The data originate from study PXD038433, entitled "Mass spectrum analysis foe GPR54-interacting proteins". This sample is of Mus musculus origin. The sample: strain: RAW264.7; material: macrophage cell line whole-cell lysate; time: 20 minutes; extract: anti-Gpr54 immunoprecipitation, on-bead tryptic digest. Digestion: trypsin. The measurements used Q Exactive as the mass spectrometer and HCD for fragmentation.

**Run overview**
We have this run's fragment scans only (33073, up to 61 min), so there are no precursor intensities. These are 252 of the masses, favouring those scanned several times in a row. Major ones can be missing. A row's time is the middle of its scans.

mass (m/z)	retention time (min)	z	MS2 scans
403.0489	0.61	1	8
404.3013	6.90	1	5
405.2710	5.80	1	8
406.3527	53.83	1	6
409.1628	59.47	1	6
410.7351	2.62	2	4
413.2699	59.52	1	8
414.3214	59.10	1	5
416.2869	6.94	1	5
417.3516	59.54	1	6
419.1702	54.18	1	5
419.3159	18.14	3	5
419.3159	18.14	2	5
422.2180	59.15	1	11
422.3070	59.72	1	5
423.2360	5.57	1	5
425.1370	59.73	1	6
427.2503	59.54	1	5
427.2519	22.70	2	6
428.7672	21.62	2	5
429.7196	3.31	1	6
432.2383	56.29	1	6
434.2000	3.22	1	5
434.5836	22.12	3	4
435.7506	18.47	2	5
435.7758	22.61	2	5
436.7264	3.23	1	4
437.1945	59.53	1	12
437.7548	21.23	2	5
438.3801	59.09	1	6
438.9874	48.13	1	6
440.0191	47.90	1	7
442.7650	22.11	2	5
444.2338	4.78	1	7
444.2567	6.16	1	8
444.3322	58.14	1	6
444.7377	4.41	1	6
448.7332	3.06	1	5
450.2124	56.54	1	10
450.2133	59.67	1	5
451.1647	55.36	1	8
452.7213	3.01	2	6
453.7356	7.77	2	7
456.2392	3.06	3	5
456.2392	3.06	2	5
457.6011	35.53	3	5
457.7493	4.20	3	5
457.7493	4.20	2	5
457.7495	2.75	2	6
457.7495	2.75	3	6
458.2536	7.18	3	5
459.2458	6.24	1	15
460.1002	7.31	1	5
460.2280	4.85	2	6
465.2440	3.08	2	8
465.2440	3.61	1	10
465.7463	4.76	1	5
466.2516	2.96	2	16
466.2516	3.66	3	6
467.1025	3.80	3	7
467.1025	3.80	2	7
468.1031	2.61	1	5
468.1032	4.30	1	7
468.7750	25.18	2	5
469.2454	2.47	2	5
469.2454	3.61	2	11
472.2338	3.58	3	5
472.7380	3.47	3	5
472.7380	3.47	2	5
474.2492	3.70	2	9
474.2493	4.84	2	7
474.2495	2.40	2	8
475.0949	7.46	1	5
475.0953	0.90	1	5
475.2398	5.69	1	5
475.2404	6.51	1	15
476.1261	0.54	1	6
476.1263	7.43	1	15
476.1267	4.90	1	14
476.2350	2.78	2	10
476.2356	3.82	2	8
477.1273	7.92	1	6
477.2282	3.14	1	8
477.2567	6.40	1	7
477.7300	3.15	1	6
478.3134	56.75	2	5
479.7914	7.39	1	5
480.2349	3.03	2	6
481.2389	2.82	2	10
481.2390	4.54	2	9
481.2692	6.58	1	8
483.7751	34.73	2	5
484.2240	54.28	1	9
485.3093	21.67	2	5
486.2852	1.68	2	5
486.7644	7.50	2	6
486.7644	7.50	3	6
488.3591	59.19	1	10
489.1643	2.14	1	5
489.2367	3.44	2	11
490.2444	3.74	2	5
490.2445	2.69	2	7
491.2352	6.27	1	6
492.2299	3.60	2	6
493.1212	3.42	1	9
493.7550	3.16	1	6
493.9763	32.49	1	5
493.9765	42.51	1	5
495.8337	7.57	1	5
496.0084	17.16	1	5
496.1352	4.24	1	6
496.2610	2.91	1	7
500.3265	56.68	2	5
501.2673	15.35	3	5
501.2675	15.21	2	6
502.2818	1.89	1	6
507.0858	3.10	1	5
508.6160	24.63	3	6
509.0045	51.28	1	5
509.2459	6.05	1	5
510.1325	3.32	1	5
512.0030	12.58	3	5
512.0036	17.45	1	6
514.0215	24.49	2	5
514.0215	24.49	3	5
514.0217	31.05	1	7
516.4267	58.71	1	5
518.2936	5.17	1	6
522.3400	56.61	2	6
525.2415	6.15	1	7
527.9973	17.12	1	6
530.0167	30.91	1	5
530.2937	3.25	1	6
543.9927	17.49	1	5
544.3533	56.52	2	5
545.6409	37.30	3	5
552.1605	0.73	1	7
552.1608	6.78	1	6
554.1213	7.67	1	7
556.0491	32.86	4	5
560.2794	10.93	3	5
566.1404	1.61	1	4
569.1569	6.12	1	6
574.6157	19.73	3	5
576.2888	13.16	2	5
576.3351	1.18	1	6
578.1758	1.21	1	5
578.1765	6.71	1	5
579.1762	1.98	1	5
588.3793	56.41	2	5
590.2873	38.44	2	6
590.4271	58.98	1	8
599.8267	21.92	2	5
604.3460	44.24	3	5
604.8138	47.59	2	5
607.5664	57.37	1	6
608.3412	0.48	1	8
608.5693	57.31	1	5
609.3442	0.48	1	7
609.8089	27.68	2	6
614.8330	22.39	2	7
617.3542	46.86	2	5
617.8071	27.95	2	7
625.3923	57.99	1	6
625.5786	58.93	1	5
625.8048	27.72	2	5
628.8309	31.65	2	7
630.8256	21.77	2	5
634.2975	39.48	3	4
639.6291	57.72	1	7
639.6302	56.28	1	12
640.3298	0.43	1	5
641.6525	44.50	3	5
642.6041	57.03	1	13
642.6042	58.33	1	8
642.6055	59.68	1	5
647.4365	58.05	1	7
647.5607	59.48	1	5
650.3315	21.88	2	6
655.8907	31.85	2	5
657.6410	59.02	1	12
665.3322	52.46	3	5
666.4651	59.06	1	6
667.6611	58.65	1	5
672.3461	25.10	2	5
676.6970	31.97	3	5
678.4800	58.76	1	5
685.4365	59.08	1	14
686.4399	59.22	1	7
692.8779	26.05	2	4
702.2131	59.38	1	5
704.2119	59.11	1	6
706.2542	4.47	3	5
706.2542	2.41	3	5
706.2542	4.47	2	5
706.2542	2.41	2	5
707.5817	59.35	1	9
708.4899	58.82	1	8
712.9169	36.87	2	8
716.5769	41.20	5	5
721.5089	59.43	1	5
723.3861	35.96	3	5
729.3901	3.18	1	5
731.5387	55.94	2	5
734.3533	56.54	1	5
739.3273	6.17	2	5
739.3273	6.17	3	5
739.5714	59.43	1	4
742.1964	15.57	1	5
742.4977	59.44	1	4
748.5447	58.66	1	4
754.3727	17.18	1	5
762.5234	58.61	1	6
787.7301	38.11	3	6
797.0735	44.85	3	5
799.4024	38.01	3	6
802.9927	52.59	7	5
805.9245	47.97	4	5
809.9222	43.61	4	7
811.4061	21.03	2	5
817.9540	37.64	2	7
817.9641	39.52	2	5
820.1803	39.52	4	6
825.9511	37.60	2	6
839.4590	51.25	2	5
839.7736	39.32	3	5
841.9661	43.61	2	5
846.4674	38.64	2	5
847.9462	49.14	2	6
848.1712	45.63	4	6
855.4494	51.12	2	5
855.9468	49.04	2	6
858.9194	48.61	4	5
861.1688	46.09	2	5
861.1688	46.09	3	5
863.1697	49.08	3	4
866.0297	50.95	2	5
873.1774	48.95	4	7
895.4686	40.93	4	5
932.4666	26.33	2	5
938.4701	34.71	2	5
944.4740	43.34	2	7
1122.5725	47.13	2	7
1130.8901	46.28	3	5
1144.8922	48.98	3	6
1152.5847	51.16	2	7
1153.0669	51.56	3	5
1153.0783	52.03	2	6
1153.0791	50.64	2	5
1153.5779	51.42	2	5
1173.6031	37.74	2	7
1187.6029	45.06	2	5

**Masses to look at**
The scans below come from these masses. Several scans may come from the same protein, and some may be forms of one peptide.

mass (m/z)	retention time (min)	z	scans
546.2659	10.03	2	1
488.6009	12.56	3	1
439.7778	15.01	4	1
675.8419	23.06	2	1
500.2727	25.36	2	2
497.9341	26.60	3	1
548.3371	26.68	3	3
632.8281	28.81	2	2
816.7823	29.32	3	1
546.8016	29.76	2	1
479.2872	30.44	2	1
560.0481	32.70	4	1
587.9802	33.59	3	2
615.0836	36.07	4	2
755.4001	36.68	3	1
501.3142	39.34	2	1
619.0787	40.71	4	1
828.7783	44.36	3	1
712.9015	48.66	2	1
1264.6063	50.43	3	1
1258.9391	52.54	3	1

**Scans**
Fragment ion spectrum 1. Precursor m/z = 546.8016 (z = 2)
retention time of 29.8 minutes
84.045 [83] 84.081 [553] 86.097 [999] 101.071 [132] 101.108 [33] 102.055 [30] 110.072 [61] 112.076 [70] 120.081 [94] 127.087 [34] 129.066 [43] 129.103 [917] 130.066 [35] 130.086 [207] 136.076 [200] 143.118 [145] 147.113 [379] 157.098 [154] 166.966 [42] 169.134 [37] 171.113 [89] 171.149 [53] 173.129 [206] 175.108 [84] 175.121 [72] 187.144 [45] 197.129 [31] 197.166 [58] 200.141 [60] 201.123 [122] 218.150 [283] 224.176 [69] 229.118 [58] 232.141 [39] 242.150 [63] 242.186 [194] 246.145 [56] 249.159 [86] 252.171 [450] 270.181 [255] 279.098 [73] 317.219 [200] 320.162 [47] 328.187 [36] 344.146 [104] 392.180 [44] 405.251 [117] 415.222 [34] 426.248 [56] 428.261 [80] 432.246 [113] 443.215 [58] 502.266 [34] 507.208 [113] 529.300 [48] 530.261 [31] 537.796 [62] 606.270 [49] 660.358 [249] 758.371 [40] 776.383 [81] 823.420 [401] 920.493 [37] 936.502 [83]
Matched peaks: y1 (147.113) | y2 (218.150) | y3 (317.219) | y4 (432.246) | y6 (660.358) | y7 (823.420) | y8 (936.502) | b1 (157.098) | b2 (270.181) | b6 (776.383) | y1-NH3 (130.086) | y2-H2O (200.141) | y2-NH3 (201.123) | y4-NH3 (415.222) | b2-H2O (252.171) | b4-H2O (530.261) | b6-H2O (758.371) | a1 (129.103) | a2 (242.186) | a3 (405.251) | prec-H2O^2 (537.796) | internal VA-CO (143.118) | internal VA (171.113) | internal DI (229.118) | internal YD (279.098) | internal IDV (328.187) | internal DID (344.146) | internal LYD (392.180) | internal DIDV (443.215) | internal YDID (507.208) | immonium K-NH3 (84.081) | immonium L/I (86.097) | immonium K (101.108) | immonium Y (136.076)
Peptide call: [Formyl]-KLYDIDVAK
Estimated confidence: very likely, 90%
From: Large ribosomal subunit protein uL23 (Rpl23a, P62751)

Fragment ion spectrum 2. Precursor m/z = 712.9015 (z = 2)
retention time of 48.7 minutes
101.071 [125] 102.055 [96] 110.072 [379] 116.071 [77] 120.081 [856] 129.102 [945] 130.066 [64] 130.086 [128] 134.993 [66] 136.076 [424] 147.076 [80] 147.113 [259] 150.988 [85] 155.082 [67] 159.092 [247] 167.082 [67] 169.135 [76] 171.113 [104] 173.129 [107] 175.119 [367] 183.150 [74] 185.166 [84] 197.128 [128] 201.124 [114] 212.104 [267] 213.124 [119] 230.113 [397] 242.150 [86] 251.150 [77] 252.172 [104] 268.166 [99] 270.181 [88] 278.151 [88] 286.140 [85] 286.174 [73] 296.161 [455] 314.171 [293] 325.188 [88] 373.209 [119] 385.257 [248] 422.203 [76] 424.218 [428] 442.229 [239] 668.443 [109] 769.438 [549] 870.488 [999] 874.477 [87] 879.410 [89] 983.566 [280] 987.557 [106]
Matched peaks: y1 (175.119) | y3 (385.257) | y7 (769.438) | y8 (870.488) | y9 (983.566) | b2 (213.124) | b3 (314.171) | b4 (442.229) | b3-H2O (296.161) | b4-H2O (424.218) | a3 (286.174) | immonium Q (101.071)
Peptide call: [Formyl]-LATQLTGPVMPIR
Estimated confidence: very likely, 90%
From: Large ribosomal subunit protein eL13 (Rpl13, P47963)

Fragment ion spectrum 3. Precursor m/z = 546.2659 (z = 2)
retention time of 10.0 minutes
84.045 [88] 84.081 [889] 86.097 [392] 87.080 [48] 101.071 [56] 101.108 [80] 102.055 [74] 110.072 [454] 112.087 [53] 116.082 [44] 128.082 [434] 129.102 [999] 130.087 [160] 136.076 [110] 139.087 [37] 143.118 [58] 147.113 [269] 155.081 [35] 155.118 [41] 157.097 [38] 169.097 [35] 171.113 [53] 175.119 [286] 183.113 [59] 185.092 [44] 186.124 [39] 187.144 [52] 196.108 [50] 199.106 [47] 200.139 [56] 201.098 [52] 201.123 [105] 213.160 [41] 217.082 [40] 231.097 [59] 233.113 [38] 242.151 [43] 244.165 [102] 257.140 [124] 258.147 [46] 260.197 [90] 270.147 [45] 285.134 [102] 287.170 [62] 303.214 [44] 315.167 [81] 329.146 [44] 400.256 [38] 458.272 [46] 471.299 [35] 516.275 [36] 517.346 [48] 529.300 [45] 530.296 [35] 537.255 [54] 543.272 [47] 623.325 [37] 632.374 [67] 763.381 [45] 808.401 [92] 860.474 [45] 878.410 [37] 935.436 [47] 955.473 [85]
Matched peaks: y1 (147.113) | y2 (260.197) | y7 (763.381) | y8 (878.410) | y9 (935.436) | b1 (157.097) | b3 (329.146) | y1-NH3 (130.087) | b2-H2O (196.108) | a1 (129.102) | a2 (186.124) | prec-H2O^2 (537.255) | immonium E-H2O (84.045) | immonium K-NH3 (84.081) | immonium L/I (86.097) | immonium K (101.108) | immonium E (102.055)
Peptide call: [Formyl]-KGDSSAEELK
Estimated confidence: toss-up, 55%
Close rivals: K[Formyl]GDSSAEELK, long shot, 10%
From: Large ribosomal subunit protein eL13 (Rpl13, P47963), if the peptide is right

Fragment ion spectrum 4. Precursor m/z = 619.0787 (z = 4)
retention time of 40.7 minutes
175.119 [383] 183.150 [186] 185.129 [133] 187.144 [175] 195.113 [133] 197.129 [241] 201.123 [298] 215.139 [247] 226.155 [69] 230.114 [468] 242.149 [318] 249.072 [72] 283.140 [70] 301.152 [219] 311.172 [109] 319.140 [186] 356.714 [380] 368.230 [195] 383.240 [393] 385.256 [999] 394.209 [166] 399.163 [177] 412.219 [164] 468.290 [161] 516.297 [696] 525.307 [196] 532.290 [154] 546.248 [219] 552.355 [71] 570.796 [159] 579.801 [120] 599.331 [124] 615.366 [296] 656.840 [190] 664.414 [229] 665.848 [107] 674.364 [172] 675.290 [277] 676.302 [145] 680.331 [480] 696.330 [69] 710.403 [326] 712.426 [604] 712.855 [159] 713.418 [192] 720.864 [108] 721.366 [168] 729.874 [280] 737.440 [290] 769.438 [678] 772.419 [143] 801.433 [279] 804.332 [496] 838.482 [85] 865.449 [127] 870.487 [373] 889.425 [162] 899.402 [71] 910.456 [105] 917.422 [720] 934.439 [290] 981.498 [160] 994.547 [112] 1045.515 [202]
Matched peaks: no assignments
Peptide call: no reliable match

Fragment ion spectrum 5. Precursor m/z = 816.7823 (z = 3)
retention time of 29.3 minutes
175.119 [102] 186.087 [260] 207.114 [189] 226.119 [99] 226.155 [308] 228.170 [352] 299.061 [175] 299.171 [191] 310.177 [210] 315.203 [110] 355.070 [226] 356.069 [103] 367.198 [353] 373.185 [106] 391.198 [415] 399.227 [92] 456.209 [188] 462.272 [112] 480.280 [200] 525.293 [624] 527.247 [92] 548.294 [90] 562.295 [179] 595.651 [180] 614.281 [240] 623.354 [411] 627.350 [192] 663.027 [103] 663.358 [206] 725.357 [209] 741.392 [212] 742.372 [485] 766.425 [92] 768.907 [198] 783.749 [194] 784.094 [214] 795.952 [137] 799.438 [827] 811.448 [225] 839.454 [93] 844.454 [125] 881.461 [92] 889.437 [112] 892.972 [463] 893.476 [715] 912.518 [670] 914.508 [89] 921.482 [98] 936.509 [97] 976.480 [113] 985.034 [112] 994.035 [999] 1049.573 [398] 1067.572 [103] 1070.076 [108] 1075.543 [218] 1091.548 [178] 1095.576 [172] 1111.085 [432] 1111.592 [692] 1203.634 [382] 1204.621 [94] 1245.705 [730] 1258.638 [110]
Matched peaks: y2 (310.177) | y3 (367.198) | y4 (480.280) | y5 (627.350) | y7 (799.438) | y8 (912.518) | y9 (1049.573) | y9^2 (525.293) | y11 (1245.705) | y11^2 (623.354) | y14^2 (766.425) | y16^2 (881.461) | y18^2 (994.035) | y19^2 (1067.572) | y20^2 (1111.085) | b2 (228.170) | b3 (315.203) | b4 (462.272) | b10 (1075.543) | b11 (1203.634) | b14^2 (768.907) | b18^2 (985.034) | b20^2 (1070.076) | y17-H2O^2 (936.509) | internal PK (226.155) | internal PKDD (456.209) | internal PKDDA (527.247) | internal PKDDAS (614.281) | y20^2 13C (1111.592)
Peptide call: VKSFPKDDASKPVHLTAFLGYK
Estimated confidence: near certain, 99%
From: Large ribosomal subunit protein uL3 (Rpl3, P27659)

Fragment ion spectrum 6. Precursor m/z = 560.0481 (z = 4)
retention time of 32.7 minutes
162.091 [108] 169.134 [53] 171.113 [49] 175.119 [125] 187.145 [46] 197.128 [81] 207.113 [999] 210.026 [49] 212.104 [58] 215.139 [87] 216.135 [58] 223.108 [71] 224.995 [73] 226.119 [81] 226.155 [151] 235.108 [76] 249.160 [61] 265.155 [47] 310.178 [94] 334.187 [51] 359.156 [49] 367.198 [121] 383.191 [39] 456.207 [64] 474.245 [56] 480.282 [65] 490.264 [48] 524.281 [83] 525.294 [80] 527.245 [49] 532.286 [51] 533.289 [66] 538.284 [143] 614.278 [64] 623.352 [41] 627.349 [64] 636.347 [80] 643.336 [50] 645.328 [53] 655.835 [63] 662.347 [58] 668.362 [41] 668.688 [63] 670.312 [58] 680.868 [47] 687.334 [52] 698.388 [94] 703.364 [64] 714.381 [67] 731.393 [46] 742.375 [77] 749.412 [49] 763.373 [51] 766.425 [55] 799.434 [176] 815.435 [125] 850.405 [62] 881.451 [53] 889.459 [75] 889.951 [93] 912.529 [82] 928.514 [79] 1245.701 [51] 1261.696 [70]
Matched peaks: no assignments
Peptide call: not identified

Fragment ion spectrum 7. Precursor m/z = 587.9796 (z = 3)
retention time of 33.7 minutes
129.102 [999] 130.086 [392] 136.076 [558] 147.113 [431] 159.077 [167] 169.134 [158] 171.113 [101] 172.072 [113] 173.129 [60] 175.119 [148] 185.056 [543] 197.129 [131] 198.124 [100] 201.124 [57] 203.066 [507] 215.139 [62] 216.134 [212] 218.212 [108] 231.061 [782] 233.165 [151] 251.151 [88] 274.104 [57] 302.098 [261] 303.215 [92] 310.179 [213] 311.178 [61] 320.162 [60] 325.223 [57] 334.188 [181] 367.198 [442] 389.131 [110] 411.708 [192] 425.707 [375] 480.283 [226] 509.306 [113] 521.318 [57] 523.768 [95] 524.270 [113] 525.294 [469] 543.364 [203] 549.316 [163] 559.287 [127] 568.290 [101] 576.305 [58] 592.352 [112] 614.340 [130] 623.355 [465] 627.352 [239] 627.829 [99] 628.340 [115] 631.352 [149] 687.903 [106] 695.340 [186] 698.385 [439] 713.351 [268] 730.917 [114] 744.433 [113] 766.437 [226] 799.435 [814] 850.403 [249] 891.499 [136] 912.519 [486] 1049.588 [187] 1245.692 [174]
Compared with scan 5, the neutral mass is about 686.41 Da lighter. The peaks in common include scan 5's y5, y7, y8, y9, y9^2, y11, y11^2 and y14^2. Shifted by that mass, divided by the ion's charge: that scan's b10 to 389.131 (b4 here), b14^2 to 425.707 (b8^2 here).
Matched peaks: y1 (147.113) | y2 (310.179) | y3 (367.198) | y4 (480.283) | y5 (627.352) | y6 (698.385) | y7 (799.435) | y8 (912.519) | y9 (1049.588) | y9^2 (525.294) | y11 (1245.692) | y11^2 (623.355) | y13^2 (730.917) | y14^2 (766.437) | b2 (231.061) | b3 (302.098) | b4 (389.131) | b7 (713.351) | b8 (850.403) | b8^2 (425.707) | b11^2 (568.290) | y1-H2O (129.102) | y1-NH3 (130.086) | y11-H2O^2 (614.340) | b7-H2O (695.340) | b10-H2O^2 (523.768) | b11-H2O^2 (559.287) | a2 (203.066) | a3 (274.104) | internal AS (159.077) | internal PV-CO (169.134) | internal LG (171.113) | internal PV (197.129) | internal SK-H2O (198.124) | internal LT (215.139) | internal SK (216.134) | internal HL (251.151) | internal TAF (320.162) | internal KPV (325.223) | internal PVH (334.188) | immonium Y (136.076) | b10-H2O^2 13C (524.270)
Peptide call: DDASKPVHLTAFLGYK
Estimated confidence: near certain, 99%
From: Large ribosomal subunit protein uL3 (Rpl3, P27659)

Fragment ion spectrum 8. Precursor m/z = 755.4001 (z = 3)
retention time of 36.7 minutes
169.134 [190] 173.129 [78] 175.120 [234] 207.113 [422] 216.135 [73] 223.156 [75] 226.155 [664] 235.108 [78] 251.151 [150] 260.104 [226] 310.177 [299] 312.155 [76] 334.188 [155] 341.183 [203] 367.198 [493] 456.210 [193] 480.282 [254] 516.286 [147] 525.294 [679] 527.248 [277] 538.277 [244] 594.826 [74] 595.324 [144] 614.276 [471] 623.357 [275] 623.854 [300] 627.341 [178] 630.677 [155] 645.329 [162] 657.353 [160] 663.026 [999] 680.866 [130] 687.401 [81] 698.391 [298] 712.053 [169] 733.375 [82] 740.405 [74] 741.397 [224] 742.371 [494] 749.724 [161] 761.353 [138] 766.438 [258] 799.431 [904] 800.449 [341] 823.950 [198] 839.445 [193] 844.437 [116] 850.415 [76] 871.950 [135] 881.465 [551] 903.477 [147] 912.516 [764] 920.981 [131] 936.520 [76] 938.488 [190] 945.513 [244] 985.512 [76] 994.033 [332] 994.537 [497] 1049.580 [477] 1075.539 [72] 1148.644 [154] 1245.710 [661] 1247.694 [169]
Compared with scan 5, this peptide measures about 184.15 Da lighter. Shared peaks include that scan's y8, y9, y9^2, y11, y11^2, y14^2, y16^2 and y18^2.
Matched peaks: y2 (310.177) | y3 (367.198) | y4 (480.282) | y5 (627.341) | y6 (698.391) | y7 (799.431) | y8 (912.516) | y9 (1049.580) | y9^2 (525.294) | y10 (1148.644) | y11 (1245.710) | y11^2 (623.357) | y12^2 (687.401) | y14^2 (766.438) | y15^2 (823.950) | y16^2 (881.465) | y17^2 (945.513) | y17^3 (630.677) | y18^2 (994.033) | y18^3 (663.026) | y19^3 (712.053) | b13^2 (733.375) | y6-NH3^2 (341.183) | y9-H2O^2 (516.286) | y17-H2O^2 (936.520) | y18-NH3^2 (985.512) | b2-H2O (260.104) | prec-NH3^3 (749.724) | internal SK (216.135) | internal HL-CO (223.156) | internal PK (226.155) | internal HL (251.151) | internal PVH (334.188) | internal PKDD (456.210) | internal PKDDA (527.248) | internal PKDDAS (614.276) | y11^2 13C (623.854) | y18^2 13C (994.537)
Peptide call: [Carbamyl]-SFPKDDASKPVHLTAFLGYK
Estimated confidence: likely, 70%
Close rivals: SFPK[Carbamyl]DDASKPVHLTAFLGYK, long shot, 10%
From: Large ribosomal subunit protein uL3 (Rpl3, P27659), if the peptide is right

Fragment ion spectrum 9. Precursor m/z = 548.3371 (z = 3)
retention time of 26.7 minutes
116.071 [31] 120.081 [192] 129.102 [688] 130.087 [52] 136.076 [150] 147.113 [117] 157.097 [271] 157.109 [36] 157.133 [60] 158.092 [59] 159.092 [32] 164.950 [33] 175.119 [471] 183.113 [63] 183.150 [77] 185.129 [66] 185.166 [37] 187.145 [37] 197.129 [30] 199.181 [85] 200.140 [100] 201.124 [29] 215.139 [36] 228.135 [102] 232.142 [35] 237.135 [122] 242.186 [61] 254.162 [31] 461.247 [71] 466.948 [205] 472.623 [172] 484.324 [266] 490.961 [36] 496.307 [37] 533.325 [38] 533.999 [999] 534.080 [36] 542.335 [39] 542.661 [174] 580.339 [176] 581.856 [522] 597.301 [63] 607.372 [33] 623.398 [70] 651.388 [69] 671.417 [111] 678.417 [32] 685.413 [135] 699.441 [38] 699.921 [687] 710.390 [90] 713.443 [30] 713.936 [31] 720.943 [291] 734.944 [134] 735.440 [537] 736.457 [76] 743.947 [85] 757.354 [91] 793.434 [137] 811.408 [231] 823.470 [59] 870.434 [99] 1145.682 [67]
Matched peaks: y1 (175.119) | y4 (484.324) | y10^2 (533.325) | y11^2 (581.856) | y13^3 (472.623) | y14^2 (743.947) | y14^3 (496.307) | b1 (157.097) | b2 (228.135) | b8 (793.434) | b11^2 (580.339) | b13^2 (685.413) | b14^2 (734.944) | y1-H2O (157.109) | y1-NH3 (158.092) | y5-NH3 (623.398) | y11-NH3 (1145.682) | y12-NH3^2 (651.388) | y13-H2O^2 (699.441) | y13-NH3^2 (699.921) | y14-NH3^2 (735.440) | b4-H2O^2 (232.142) | a1 (129.102) | a2 (200.140) | prec-H2O^3 (542.335) | prec-NH3^3 (542.661) | internal PR (254.162)
Peptide call: [Carbamyl]-IAPRPASGPIRPIVR
Estimated confidence: very likely, 85%
From: Large ribosomal subunit protein eL13 (Rpl13, P47963)

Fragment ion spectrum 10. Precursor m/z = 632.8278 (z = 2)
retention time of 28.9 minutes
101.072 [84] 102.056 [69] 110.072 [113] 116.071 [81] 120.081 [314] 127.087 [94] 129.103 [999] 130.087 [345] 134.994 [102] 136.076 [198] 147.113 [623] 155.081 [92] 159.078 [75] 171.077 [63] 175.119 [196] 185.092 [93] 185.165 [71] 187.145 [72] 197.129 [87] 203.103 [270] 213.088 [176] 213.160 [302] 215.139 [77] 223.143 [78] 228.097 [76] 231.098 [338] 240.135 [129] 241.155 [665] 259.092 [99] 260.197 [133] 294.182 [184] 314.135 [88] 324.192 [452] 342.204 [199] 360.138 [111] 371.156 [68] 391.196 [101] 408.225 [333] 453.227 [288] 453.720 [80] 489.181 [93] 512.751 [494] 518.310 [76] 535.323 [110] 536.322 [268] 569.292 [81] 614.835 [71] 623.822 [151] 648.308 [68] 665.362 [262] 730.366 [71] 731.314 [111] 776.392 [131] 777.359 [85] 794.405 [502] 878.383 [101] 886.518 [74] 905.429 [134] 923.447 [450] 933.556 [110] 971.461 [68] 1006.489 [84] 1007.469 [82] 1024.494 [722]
Matched peaks: y1 (147.113) | y2 (294.182) | y3 (408.225) | y4 (536.322) | y5 (665.362) | y6 (794.405) | y7 (923.447) | y8 (1024.494) | y8^2 (512.751) | y9^2 (569.292) | b2 (241.155) | b3 (342.204) | b8 (971.461) | y1-H2O (129.103) | y1-NH3 (130.087) | y3-NH3 (391.196) | y4-H2O (518.310) | y6-H2O (776.392) | y7-H2O (905.429) | y8-H2O (1006.489) | y8-NH3 (1007.469) | b2-H2O (223.143) | b3-H2O (324.192) | a2 (213.160) | prec-H2O^2 (623.822) | internal IT-CO (187.145) | internal IT-H2O (197.129) | internal TE-CO (203.103) | internal TE-H2O (213.088) | internal IT (215.139) | internal TE (231.098) | internal EE (259.092) | internal TEE (360.138) | internal TEEE (489.181) | immonium E (102.056) | immonium F (120.081)
Peptide call: [Formyl]-VITEEEKNFK
Estimated confidence: very likely, 85%
From: Large ribosomal subunit protein eL13 (Rpl13, P47963)

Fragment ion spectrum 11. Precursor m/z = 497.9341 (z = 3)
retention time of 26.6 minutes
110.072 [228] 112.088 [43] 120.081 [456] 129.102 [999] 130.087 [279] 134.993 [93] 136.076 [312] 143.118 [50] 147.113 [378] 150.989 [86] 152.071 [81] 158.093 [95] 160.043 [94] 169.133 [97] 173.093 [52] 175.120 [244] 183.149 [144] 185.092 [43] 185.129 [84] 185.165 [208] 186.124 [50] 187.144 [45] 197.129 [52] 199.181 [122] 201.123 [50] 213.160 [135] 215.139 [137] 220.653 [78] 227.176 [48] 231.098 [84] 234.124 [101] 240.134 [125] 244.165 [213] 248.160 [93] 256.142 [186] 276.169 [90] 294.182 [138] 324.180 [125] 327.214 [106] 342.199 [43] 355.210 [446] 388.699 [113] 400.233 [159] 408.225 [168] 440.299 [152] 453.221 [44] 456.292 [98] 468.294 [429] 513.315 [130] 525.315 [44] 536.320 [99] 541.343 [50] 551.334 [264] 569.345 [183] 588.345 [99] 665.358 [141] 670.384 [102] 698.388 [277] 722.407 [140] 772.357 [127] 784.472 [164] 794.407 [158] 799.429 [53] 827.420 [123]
Relative to scan 10, this peptide measures about 227.14 Da heavier. The peaks in common include that scan's y1, y2, y3, y4, y5 and y6. Moved by the same mass: scan 10's b2 to 468.294 (b4 here), b3 to 569.345 (b5 here).
Matched peaks: y1 (147.113) | y2 (294.182) | y3 (408.225) | y4 (536.320) | y5 (665.358) | y6 (794.407) | b2 (256.142) | b3 (355.210) | b4 (468.294) | b5 (569.345) | b6 (698.388) | b7 (827.420) | y1-H2O (129.102) | y1-NH3 (130.087) | y5-H2O^2 (324.180) | y6-H2O^2 (388.699) | y7-H2O^2 (453.221) | b5-H2O (551.334) | b5-H2O^2 (276.169) | a3 (327.214) | a4 (440.299) | a7 (799.429) | internal VI-CO (185.165) | internal IT-CO (187.144) | internal IT-H2O (197.129) | internal VI (213.160) | internal IT (215.139) | internal TE (231.098) | immonium R-NH3 (112.088) | immonium F (120.081)
Peptide call: [Formyl]-ARVITEEEKNFK
Estimated confidence: very likely, 85%
From: Large ribosomal subunit protein eL13 (Rpl13, P47963)

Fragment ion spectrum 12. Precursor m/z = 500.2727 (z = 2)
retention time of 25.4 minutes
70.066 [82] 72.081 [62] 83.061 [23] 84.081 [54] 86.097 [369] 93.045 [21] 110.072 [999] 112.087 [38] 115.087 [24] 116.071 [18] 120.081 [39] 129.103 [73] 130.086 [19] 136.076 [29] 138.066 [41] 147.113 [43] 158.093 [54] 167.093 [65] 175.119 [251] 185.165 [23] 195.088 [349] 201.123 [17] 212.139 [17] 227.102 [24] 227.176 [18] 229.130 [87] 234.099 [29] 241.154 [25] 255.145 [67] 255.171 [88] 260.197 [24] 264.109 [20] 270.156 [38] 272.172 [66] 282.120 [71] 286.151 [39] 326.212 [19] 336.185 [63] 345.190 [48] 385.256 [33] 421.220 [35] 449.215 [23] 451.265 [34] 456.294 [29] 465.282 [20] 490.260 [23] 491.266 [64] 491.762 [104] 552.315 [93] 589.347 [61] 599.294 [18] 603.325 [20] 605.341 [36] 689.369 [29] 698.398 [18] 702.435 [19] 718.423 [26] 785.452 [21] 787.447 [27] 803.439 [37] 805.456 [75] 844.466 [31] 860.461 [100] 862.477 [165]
Matched peaks: no assignments
Peptide call: none found

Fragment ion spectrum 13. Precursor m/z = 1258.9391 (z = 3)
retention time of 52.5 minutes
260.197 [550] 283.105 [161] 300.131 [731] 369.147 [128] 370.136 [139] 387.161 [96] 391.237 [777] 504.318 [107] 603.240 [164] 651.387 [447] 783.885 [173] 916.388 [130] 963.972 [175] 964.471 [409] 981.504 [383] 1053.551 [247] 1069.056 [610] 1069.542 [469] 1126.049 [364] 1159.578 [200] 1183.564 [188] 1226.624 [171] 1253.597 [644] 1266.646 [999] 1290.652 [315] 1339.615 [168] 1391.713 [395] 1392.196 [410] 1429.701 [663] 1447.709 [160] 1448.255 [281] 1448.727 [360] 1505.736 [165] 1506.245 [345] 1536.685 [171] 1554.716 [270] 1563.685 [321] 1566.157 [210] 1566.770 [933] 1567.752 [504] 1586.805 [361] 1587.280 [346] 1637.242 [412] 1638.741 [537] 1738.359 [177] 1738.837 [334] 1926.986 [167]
Matched peaks: y2 (260.197) | y3 (391.237) | y4 (504.318) | y5 (651.387) | y8 (981.504) | y11 (1266.646) | y12 (1429.701) | y13 (1566.770) | y13^2 (783.885) | y17^2 (963.972) | y19^2 (1069.056) | y20^2 (1126.049) | y28^2 (1586.805) | y31^2 (1738.359) | b3 (300.131) | b4 (387.161) | b6 (603.240) | b15 (1638.741) | y8-NH3 (964.471) | b3-NH3 (283.105) | b4-H2O (369.147) | b4-NH3 (370.136) | b25-NH3^2 (1339.615)
Peptide call: NNASTDYDLSDKSINPLGGFVHYGEVTNDFIMLK
Estimated confidence: very likely, 90%
From: Large ribosomal subunit protein uL3 (Rpl3, P27659)

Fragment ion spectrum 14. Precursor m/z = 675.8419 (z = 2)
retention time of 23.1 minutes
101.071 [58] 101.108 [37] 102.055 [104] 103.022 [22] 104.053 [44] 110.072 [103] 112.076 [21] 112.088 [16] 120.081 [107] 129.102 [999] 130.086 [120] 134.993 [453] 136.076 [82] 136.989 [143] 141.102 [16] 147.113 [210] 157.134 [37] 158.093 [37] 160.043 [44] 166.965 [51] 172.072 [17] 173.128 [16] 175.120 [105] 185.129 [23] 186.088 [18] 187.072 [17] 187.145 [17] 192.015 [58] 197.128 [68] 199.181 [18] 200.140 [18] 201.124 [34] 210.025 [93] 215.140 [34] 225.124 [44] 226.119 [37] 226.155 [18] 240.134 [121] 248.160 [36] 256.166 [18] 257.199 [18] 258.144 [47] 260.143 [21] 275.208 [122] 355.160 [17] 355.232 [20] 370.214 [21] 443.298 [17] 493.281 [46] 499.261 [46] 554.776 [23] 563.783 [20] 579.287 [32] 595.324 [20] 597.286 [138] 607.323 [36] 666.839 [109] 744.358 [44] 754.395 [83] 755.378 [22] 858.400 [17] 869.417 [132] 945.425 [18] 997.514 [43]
Matched peaks: y1 (147.113) | y2 (275.208) | y4 (493.281) | y5 (607.323) | y6 (754.395) | y7 (869.417) | y8 (997.514) | y8^2 (499.261) | y9^2 (563.783) | b2 (225.124) | b5 (597.286) | b6 (744.358) | b7 (858.400) | b8 (945.425) | y1-H2O (129.102) | y1-NH3 (130.086) | y2-H2O (257.199) | y9-H2O^2 (554.776) | a2 (197.128) | prec-H2O^2 (666.839) | immonium Q (101.071) | immonium K (101.108) | immonium E (102.055) | immonium M (104.053) | immonium F (120.081)
Peptide call: [Gln->pyro-Glu]-QLEKDFNSMKK
Estimated confidence: near certain, 99%
From: Large ribosomal subunit protein uL3 (Rpl3, P27659)

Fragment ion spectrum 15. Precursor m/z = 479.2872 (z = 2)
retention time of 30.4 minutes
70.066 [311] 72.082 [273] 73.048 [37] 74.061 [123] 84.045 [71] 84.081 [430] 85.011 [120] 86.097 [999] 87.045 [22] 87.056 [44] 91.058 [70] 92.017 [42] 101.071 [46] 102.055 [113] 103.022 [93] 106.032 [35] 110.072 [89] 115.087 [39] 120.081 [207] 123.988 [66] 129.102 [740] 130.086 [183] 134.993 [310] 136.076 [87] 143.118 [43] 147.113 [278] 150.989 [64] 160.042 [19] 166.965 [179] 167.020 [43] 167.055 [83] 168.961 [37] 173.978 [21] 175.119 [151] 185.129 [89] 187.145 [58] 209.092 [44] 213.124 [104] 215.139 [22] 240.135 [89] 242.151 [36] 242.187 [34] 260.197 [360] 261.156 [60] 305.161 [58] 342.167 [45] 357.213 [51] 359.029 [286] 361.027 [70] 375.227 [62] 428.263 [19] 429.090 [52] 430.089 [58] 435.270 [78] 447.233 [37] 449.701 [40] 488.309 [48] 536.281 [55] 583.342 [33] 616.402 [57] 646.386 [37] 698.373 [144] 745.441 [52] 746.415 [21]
Matched peaks: y1 (147.113) | y2 (260.197) | y3 (375.227) | y4 (488.309) | y5 (616.402) | y6 (745.441) | b2 (213.124) | b3 (342.167) | b5 (583.342) | b6 (698.373) | y1-H2O (129.102) | y1-NH3 (130.086) | y2-H2O (242.187) | y3-H2O (357.213) | a2 (185.129) | immonium E-H2O (84.045) | immonium K-NH3 (84.081) | immonium L/I (86.097) | immonium E (102.055)
Peptide call: [Formyl]-ALEKIDLK
Estimated confidence: very likely, 90%
From: Large ribosomal subunit protein uL3 (Rpl3, P27659)

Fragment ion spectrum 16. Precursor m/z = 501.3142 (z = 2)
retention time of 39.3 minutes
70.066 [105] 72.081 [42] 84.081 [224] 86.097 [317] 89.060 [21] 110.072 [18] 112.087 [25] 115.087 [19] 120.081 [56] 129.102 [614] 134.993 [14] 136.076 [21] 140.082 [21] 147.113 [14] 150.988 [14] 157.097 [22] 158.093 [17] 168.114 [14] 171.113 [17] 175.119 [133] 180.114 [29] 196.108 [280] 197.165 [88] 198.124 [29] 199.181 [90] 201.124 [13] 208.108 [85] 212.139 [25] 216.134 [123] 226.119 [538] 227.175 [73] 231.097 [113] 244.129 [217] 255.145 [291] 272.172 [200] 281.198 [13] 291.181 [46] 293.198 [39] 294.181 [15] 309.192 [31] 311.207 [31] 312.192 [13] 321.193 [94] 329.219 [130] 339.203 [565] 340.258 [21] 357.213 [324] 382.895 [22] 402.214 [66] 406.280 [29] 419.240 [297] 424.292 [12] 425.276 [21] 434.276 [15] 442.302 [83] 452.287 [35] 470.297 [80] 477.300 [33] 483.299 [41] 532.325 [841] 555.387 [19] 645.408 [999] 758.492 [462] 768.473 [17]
Matched peaks: y1 (175.119) | y2 (272.172) | y3 (419.240) | y4 (532.325) | y5 (645.408) | y6 (758.492) | b2 (244.129) | b3 (357.213) | b4 (470.297) | y1-NH3 (158.093) | y2-NH3 (255.145) | y3-NH3 (402.214) | b2-H2O (226.119) | b3-H2O (339.203) | b4-H2O (452.287) | a2 (216.134) | a3 (329.219) | a4 (442.302) | internal LI-CO (199.181) | internal LI (227.175) | internal LIL (340.258) | immonium P (70.066) | immonium K-NH3 (84.081) | immonium L/I (86.097) | immonium R-NH3 (112.087) | immonium F (120.081)
Peptide call: [Formyl]-SKLILFPR
Estimated confidence: very likely, 85%
From: Large ribosomal subunit protein eL13 (Rpl13, P47963)

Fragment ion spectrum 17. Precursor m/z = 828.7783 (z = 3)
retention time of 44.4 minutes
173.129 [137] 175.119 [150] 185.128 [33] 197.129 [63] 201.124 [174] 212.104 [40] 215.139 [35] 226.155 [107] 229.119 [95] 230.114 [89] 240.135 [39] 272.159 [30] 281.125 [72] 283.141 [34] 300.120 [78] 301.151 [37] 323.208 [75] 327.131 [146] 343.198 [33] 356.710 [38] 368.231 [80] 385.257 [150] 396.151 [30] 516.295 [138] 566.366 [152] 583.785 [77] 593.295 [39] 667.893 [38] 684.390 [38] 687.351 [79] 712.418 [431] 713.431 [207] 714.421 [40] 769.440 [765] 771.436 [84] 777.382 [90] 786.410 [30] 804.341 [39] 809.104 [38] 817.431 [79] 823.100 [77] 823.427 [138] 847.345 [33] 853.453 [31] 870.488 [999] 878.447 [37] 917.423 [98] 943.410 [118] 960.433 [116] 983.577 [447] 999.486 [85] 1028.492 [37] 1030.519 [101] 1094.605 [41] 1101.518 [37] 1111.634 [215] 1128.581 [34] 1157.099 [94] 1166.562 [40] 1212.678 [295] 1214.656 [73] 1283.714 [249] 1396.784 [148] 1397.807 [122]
Relative to scan 2, the neutral mass is about 1059.52 Da heavier. The peaks in common include scan 2's y1, y3, y7, y8 and y9.
Matched peaks: y1 (175.119) | y3 (385.257) | y4 (516.295) | y6 (712.418) | y6^2 (356.710) | y7 (769.440) | y8 (870.488) | y9 (983.577) | y10 (1111.634) | y11 (1212.678) | y12 (1283.714) | y13 (1396.784) | y22^2 (1157.099) | b8 (847.345) | b9 (960.433) | b13^2 (687.351) | y3-NH3 (368.231) | y8-NH3 (853.453) | y10-NH3 (1094.605) | b2-NH3 (212.104) | b3-NH3 (327.131) | b9-NH3 (943.410) | b17-NH3^2 (878.447) | prec-NH3^3 (823.100) | internal LA (185.128) | internal PV (197.129) | internal LT (215.139) | internal TQ (230.114) | internal LTG (272.159) | internal ATQ-H2O (283.141) | internal ATQ (301.151) | internal TQL (343.198)
Peptide call: [Carbamyl]-KGDSSAEELKLATQLTGPVMPIR
Estimated confidence: likely, 75%
Close rivals: KGDSSAEELK[Carbamyl]LATQLTGPVMPIR, long shot, 10%
From: Large ribosomal subunit protein eL13 (Rpl13, P47963)

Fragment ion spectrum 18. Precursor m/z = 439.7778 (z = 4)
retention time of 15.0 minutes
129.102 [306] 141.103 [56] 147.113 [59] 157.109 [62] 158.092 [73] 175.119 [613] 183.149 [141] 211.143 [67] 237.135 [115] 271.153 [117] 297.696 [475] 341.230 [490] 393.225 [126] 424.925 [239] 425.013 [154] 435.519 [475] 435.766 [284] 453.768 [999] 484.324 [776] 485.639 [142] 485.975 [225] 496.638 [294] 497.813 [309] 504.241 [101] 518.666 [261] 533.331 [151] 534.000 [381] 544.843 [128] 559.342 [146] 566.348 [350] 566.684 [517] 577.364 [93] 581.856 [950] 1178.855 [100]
Relative to scan 9, this peptide measures about 113.09 Da heavier. The peaks in common include scan 9's y1, y4, y10^2 and y11^2. Moved by the same mass, divided by the ion's charge: that scan's b2 to 341.230 (b3 here), y14^3 to 534.000 (y15^3 here).
Matched peaks: y1 (175.119) | y4 (484.324) | y9^2 (497.813) | y10^2 (533.331) | y11^2 (581.856) | y15^3 (534.000) | b3 (341.230) | b5^2 (297.696) | b9^2 (453.768) | b12^3 (424.925) | y1-H2O (157.109) | y1-NH3 (158.092) | prec-NH3^4 (435.519) | internal PI-CO (183.149) | internal PI (211.143) | prec-NH3^4 13C (435.766)
Peptide call: RIAPRPASGPIRPIVR
Estimated confidence: near certain, 99%
From: Large ribosomal subunit protein eL13 (Rpl13, P47963)

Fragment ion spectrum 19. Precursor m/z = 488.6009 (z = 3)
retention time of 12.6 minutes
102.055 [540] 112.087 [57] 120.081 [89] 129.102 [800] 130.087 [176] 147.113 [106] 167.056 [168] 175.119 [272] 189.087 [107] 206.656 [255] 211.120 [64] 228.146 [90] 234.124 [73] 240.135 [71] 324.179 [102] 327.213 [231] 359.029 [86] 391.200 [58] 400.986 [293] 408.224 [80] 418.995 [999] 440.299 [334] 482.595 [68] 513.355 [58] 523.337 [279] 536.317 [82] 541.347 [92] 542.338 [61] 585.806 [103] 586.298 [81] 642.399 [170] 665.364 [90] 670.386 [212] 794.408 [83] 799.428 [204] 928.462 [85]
Against scan 11, the neutral mass is about 28.00 Da lighter. Shared peaks include that scan's y1, y3, y4, y5 and y6. Shifted by that mass: scan 11's b2 to 228.146, b3 to 327.213, b4 to 440.299, b5 to 541.347, b6 to 670.386.
Matched peaks: y1 (147.113) | y3 (408.224) | y4 (536.317) | y5 (665.364) | y6 (794.408) | b2 (228.146) | b3 (327.213) | b4 (440.299) | b5 (541.347) | b6 (670.386) | b7 (799.428) | b8 (928.462) | b10^2 (585.806) | y1-H2O (129.102) | y1-NH3 (130.087) | y3-NH3 (391.200) | y5-H2O^2 (324.179) | b2-NH3 (211.120) | b5-H2O (523.337) | a5 (513.355) | prec-H2O^3 (482.595) | immonium E (102.055) | immonium R-NH3 (112.087) | immonium F (120.081)
Peptide call: ARVITEEEKNFK
Estimated confidence: near certain, 99%
From: Large ribosomal subunit protein eL13 (Rpl13, P47963)

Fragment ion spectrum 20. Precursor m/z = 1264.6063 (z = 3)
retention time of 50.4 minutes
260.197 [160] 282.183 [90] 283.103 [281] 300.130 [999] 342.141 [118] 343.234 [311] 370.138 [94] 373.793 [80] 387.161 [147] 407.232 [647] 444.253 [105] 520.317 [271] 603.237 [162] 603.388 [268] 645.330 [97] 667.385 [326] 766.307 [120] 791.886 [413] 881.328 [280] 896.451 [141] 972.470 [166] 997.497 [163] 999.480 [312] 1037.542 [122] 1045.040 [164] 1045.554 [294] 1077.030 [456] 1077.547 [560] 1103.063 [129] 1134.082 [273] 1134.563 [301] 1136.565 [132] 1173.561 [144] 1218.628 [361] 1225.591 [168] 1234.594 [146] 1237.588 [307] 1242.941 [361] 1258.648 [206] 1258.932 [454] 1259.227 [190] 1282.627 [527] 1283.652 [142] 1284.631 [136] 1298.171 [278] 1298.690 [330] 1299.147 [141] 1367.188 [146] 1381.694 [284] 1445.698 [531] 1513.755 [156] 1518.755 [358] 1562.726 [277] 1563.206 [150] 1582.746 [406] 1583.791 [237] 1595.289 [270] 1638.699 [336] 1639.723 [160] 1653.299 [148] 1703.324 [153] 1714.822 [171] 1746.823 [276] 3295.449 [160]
Against scan 13, the neutral mass is about 17.00 Da heavier. Shared peaks include scan 13's b3, b4, b6 and y2. Shifted by that mass, divided by the ion's charge: that scan's y20^2 to 1134.563, y28^2 to 1595.289, y31^2 to 1746.823.
Matched peaks: y2 (260.197) | y3 (407.232) | y4 (520.317) | y5 (667.385) | y7 (896.451) | y8 (997.497) | y10 (1225.591) | y11 (1282.627) | y12 (1445.698) | y13 (1582.746) | y13^2 (791.886) | y19^2 (1077.030) | y20^2 (1134.563) | y22^2 (1234.594) | y27^2 (1513.755) | y28^2 (1595.289) | y30^2 (1703.324) | y31^2 (1746.823) | b3 (300.130) | b4 (387.161) | b6 (603.237) | b7 (766.307) | b8 (881.328) | b15 (1639.723) | b29^2 (1563.206) | y3-CH4SO (343.234) | y5-CH4SO (603.388) | y12-CH4SO (1381.694) | y13-CH4SO (1518.755) | y19-CH4SO^2 (1045.040) | y31-CH4SO^2 (1714.822) | b3-NH3 (283.103) | b4-NH3 (370.138) | prec-NH3^3 (1258.932)
Peptide call: NNASTDYDLSDKSIN[Deamidated]PLGGFVHYGEVTNDFIM[Oxidation]LK
Estimated confidence: likely, 80%
From: Large ribosomal subunit protein uL3 (Rpl3, P27659), if the peptide is right

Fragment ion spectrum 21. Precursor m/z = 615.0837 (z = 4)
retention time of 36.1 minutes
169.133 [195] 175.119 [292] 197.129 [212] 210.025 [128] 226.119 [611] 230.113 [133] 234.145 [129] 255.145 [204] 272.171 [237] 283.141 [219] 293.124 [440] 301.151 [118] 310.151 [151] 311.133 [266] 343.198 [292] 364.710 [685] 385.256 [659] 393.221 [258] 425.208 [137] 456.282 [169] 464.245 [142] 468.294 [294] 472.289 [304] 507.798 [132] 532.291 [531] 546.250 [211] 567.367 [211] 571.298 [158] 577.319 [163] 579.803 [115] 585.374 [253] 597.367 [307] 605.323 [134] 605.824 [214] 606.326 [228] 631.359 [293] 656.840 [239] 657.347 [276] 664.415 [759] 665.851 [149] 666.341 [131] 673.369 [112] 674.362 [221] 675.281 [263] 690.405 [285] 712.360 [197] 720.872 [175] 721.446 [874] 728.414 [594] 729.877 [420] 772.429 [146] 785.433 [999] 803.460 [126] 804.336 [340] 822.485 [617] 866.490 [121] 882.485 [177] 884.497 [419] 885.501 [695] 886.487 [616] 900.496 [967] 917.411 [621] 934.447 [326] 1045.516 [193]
Matched peaks: y1 (175.119) | y3 (385.256) | y4 (532.291) | y5 (631.359) | y6 (728.414) | y6^2 (364.710) | y7 (785.433) | y7^2 (393.221) | y8 (886.487) | b3 (301.151) | b6 (546.250) | b8 (804.336) | b10 (1045.516) | b11^2 (579.803) | b13^2 (665.851) | b14^2 (729.877) | y4-CH4SO (468.294) | y6-CH4SO (664.415) | y8-CH4SO (822.485) | b3-H2O (283.141) | b13-H2O^2 (656.840) | b14-H2O^2 (720.872) | internal PV-CO (169.133) | internal PV (197.129) | internal TQ (230.113) | internal TQL (343.198) | b13-H2O^2 13C (657.347)
Peptide call: KGDSSAEELKLATQLTGPVM[Oxidation]PIR
Estimated confidence: near certain, 98%
From: Large ribosomal subunit protein eL13 (Rpl13, P47963)

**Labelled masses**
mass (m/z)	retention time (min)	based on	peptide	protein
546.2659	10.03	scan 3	[Formyl]-KGDSSAEELK (uncertain)	Rpl13, if the peptide is right
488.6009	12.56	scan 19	ARVITEEEKNFK	Rpl13
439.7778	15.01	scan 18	RIAPRPASGPIRPIVR	Rpl13
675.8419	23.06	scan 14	[Gln->pyro-Glu]-QLEKDFNSMKK	Rpl3
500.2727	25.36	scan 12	no label	-
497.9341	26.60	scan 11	[Formyl]-ARVITEEEKNFK	Rpl13
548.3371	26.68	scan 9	[Carbamyl]-IAPRPASGPIRPIVR	Rpl13
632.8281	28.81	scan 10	[Formyl]-VITEEEKNFK	Rpl13
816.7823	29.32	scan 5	VKSFPKDDASKPVHLTAFLGYK	Rpl3
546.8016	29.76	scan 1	[Formyl]-KLYDIDVAK	Rpl23a
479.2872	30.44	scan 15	[Formyl]-ALEKIDLK	Rpl3
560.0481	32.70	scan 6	no label	-
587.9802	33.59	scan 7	DDASKPVHLTAFLGYK	Rpl3
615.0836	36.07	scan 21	KGDSSAEELKLATQLTGPVM[Oxidation]PIR	Rpl13
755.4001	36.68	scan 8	[Carbamyl]-SFPKDDASKPVHLTAFLGYK (uncertain)	Rpl3, if the peptide is right
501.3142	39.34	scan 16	[Formyl]-SKLILFPR	Rpl13
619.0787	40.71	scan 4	no label	-
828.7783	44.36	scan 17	[Carbamyl]-KGDSSAEELKLATQLTGPVMPIR (site uncertain)	Rpl13
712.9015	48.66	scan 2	[Formyl]-LATQLTGPVMPIR	Rpl13
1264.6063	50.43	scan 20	NNASTDYDLSDKSIN[Deamidated]PLGGFVHYGEVTNDFIM[Oxidation]LK (uncertain)	Rpl3, if the peptide is right
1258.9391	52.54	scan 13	NNASTDYDLSDKSINPLGGFVHYGEVTNDFIMLK	Rpl3

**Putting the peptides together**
- Scans 2, 9, 10, 11, 16, 17, 18, 19 and 21: 7 peptides of Large ribosomal subunit protein eL13 (Rpl13, P47963). These scans cover residues 45-60, 122-129, 136-158 and 166-177 of its 211 residues. Scan 3 may belong here too.
- Scans 5, 7, 13, 14 and 15: 5 peptides of Large ribosomal subunit protein uL3 (Rpl3, P27659). These scans cover residues 29-50, 145-155, 301-334 and 359-366 of its 403 residues. Scans 8 and 20 may belong here too.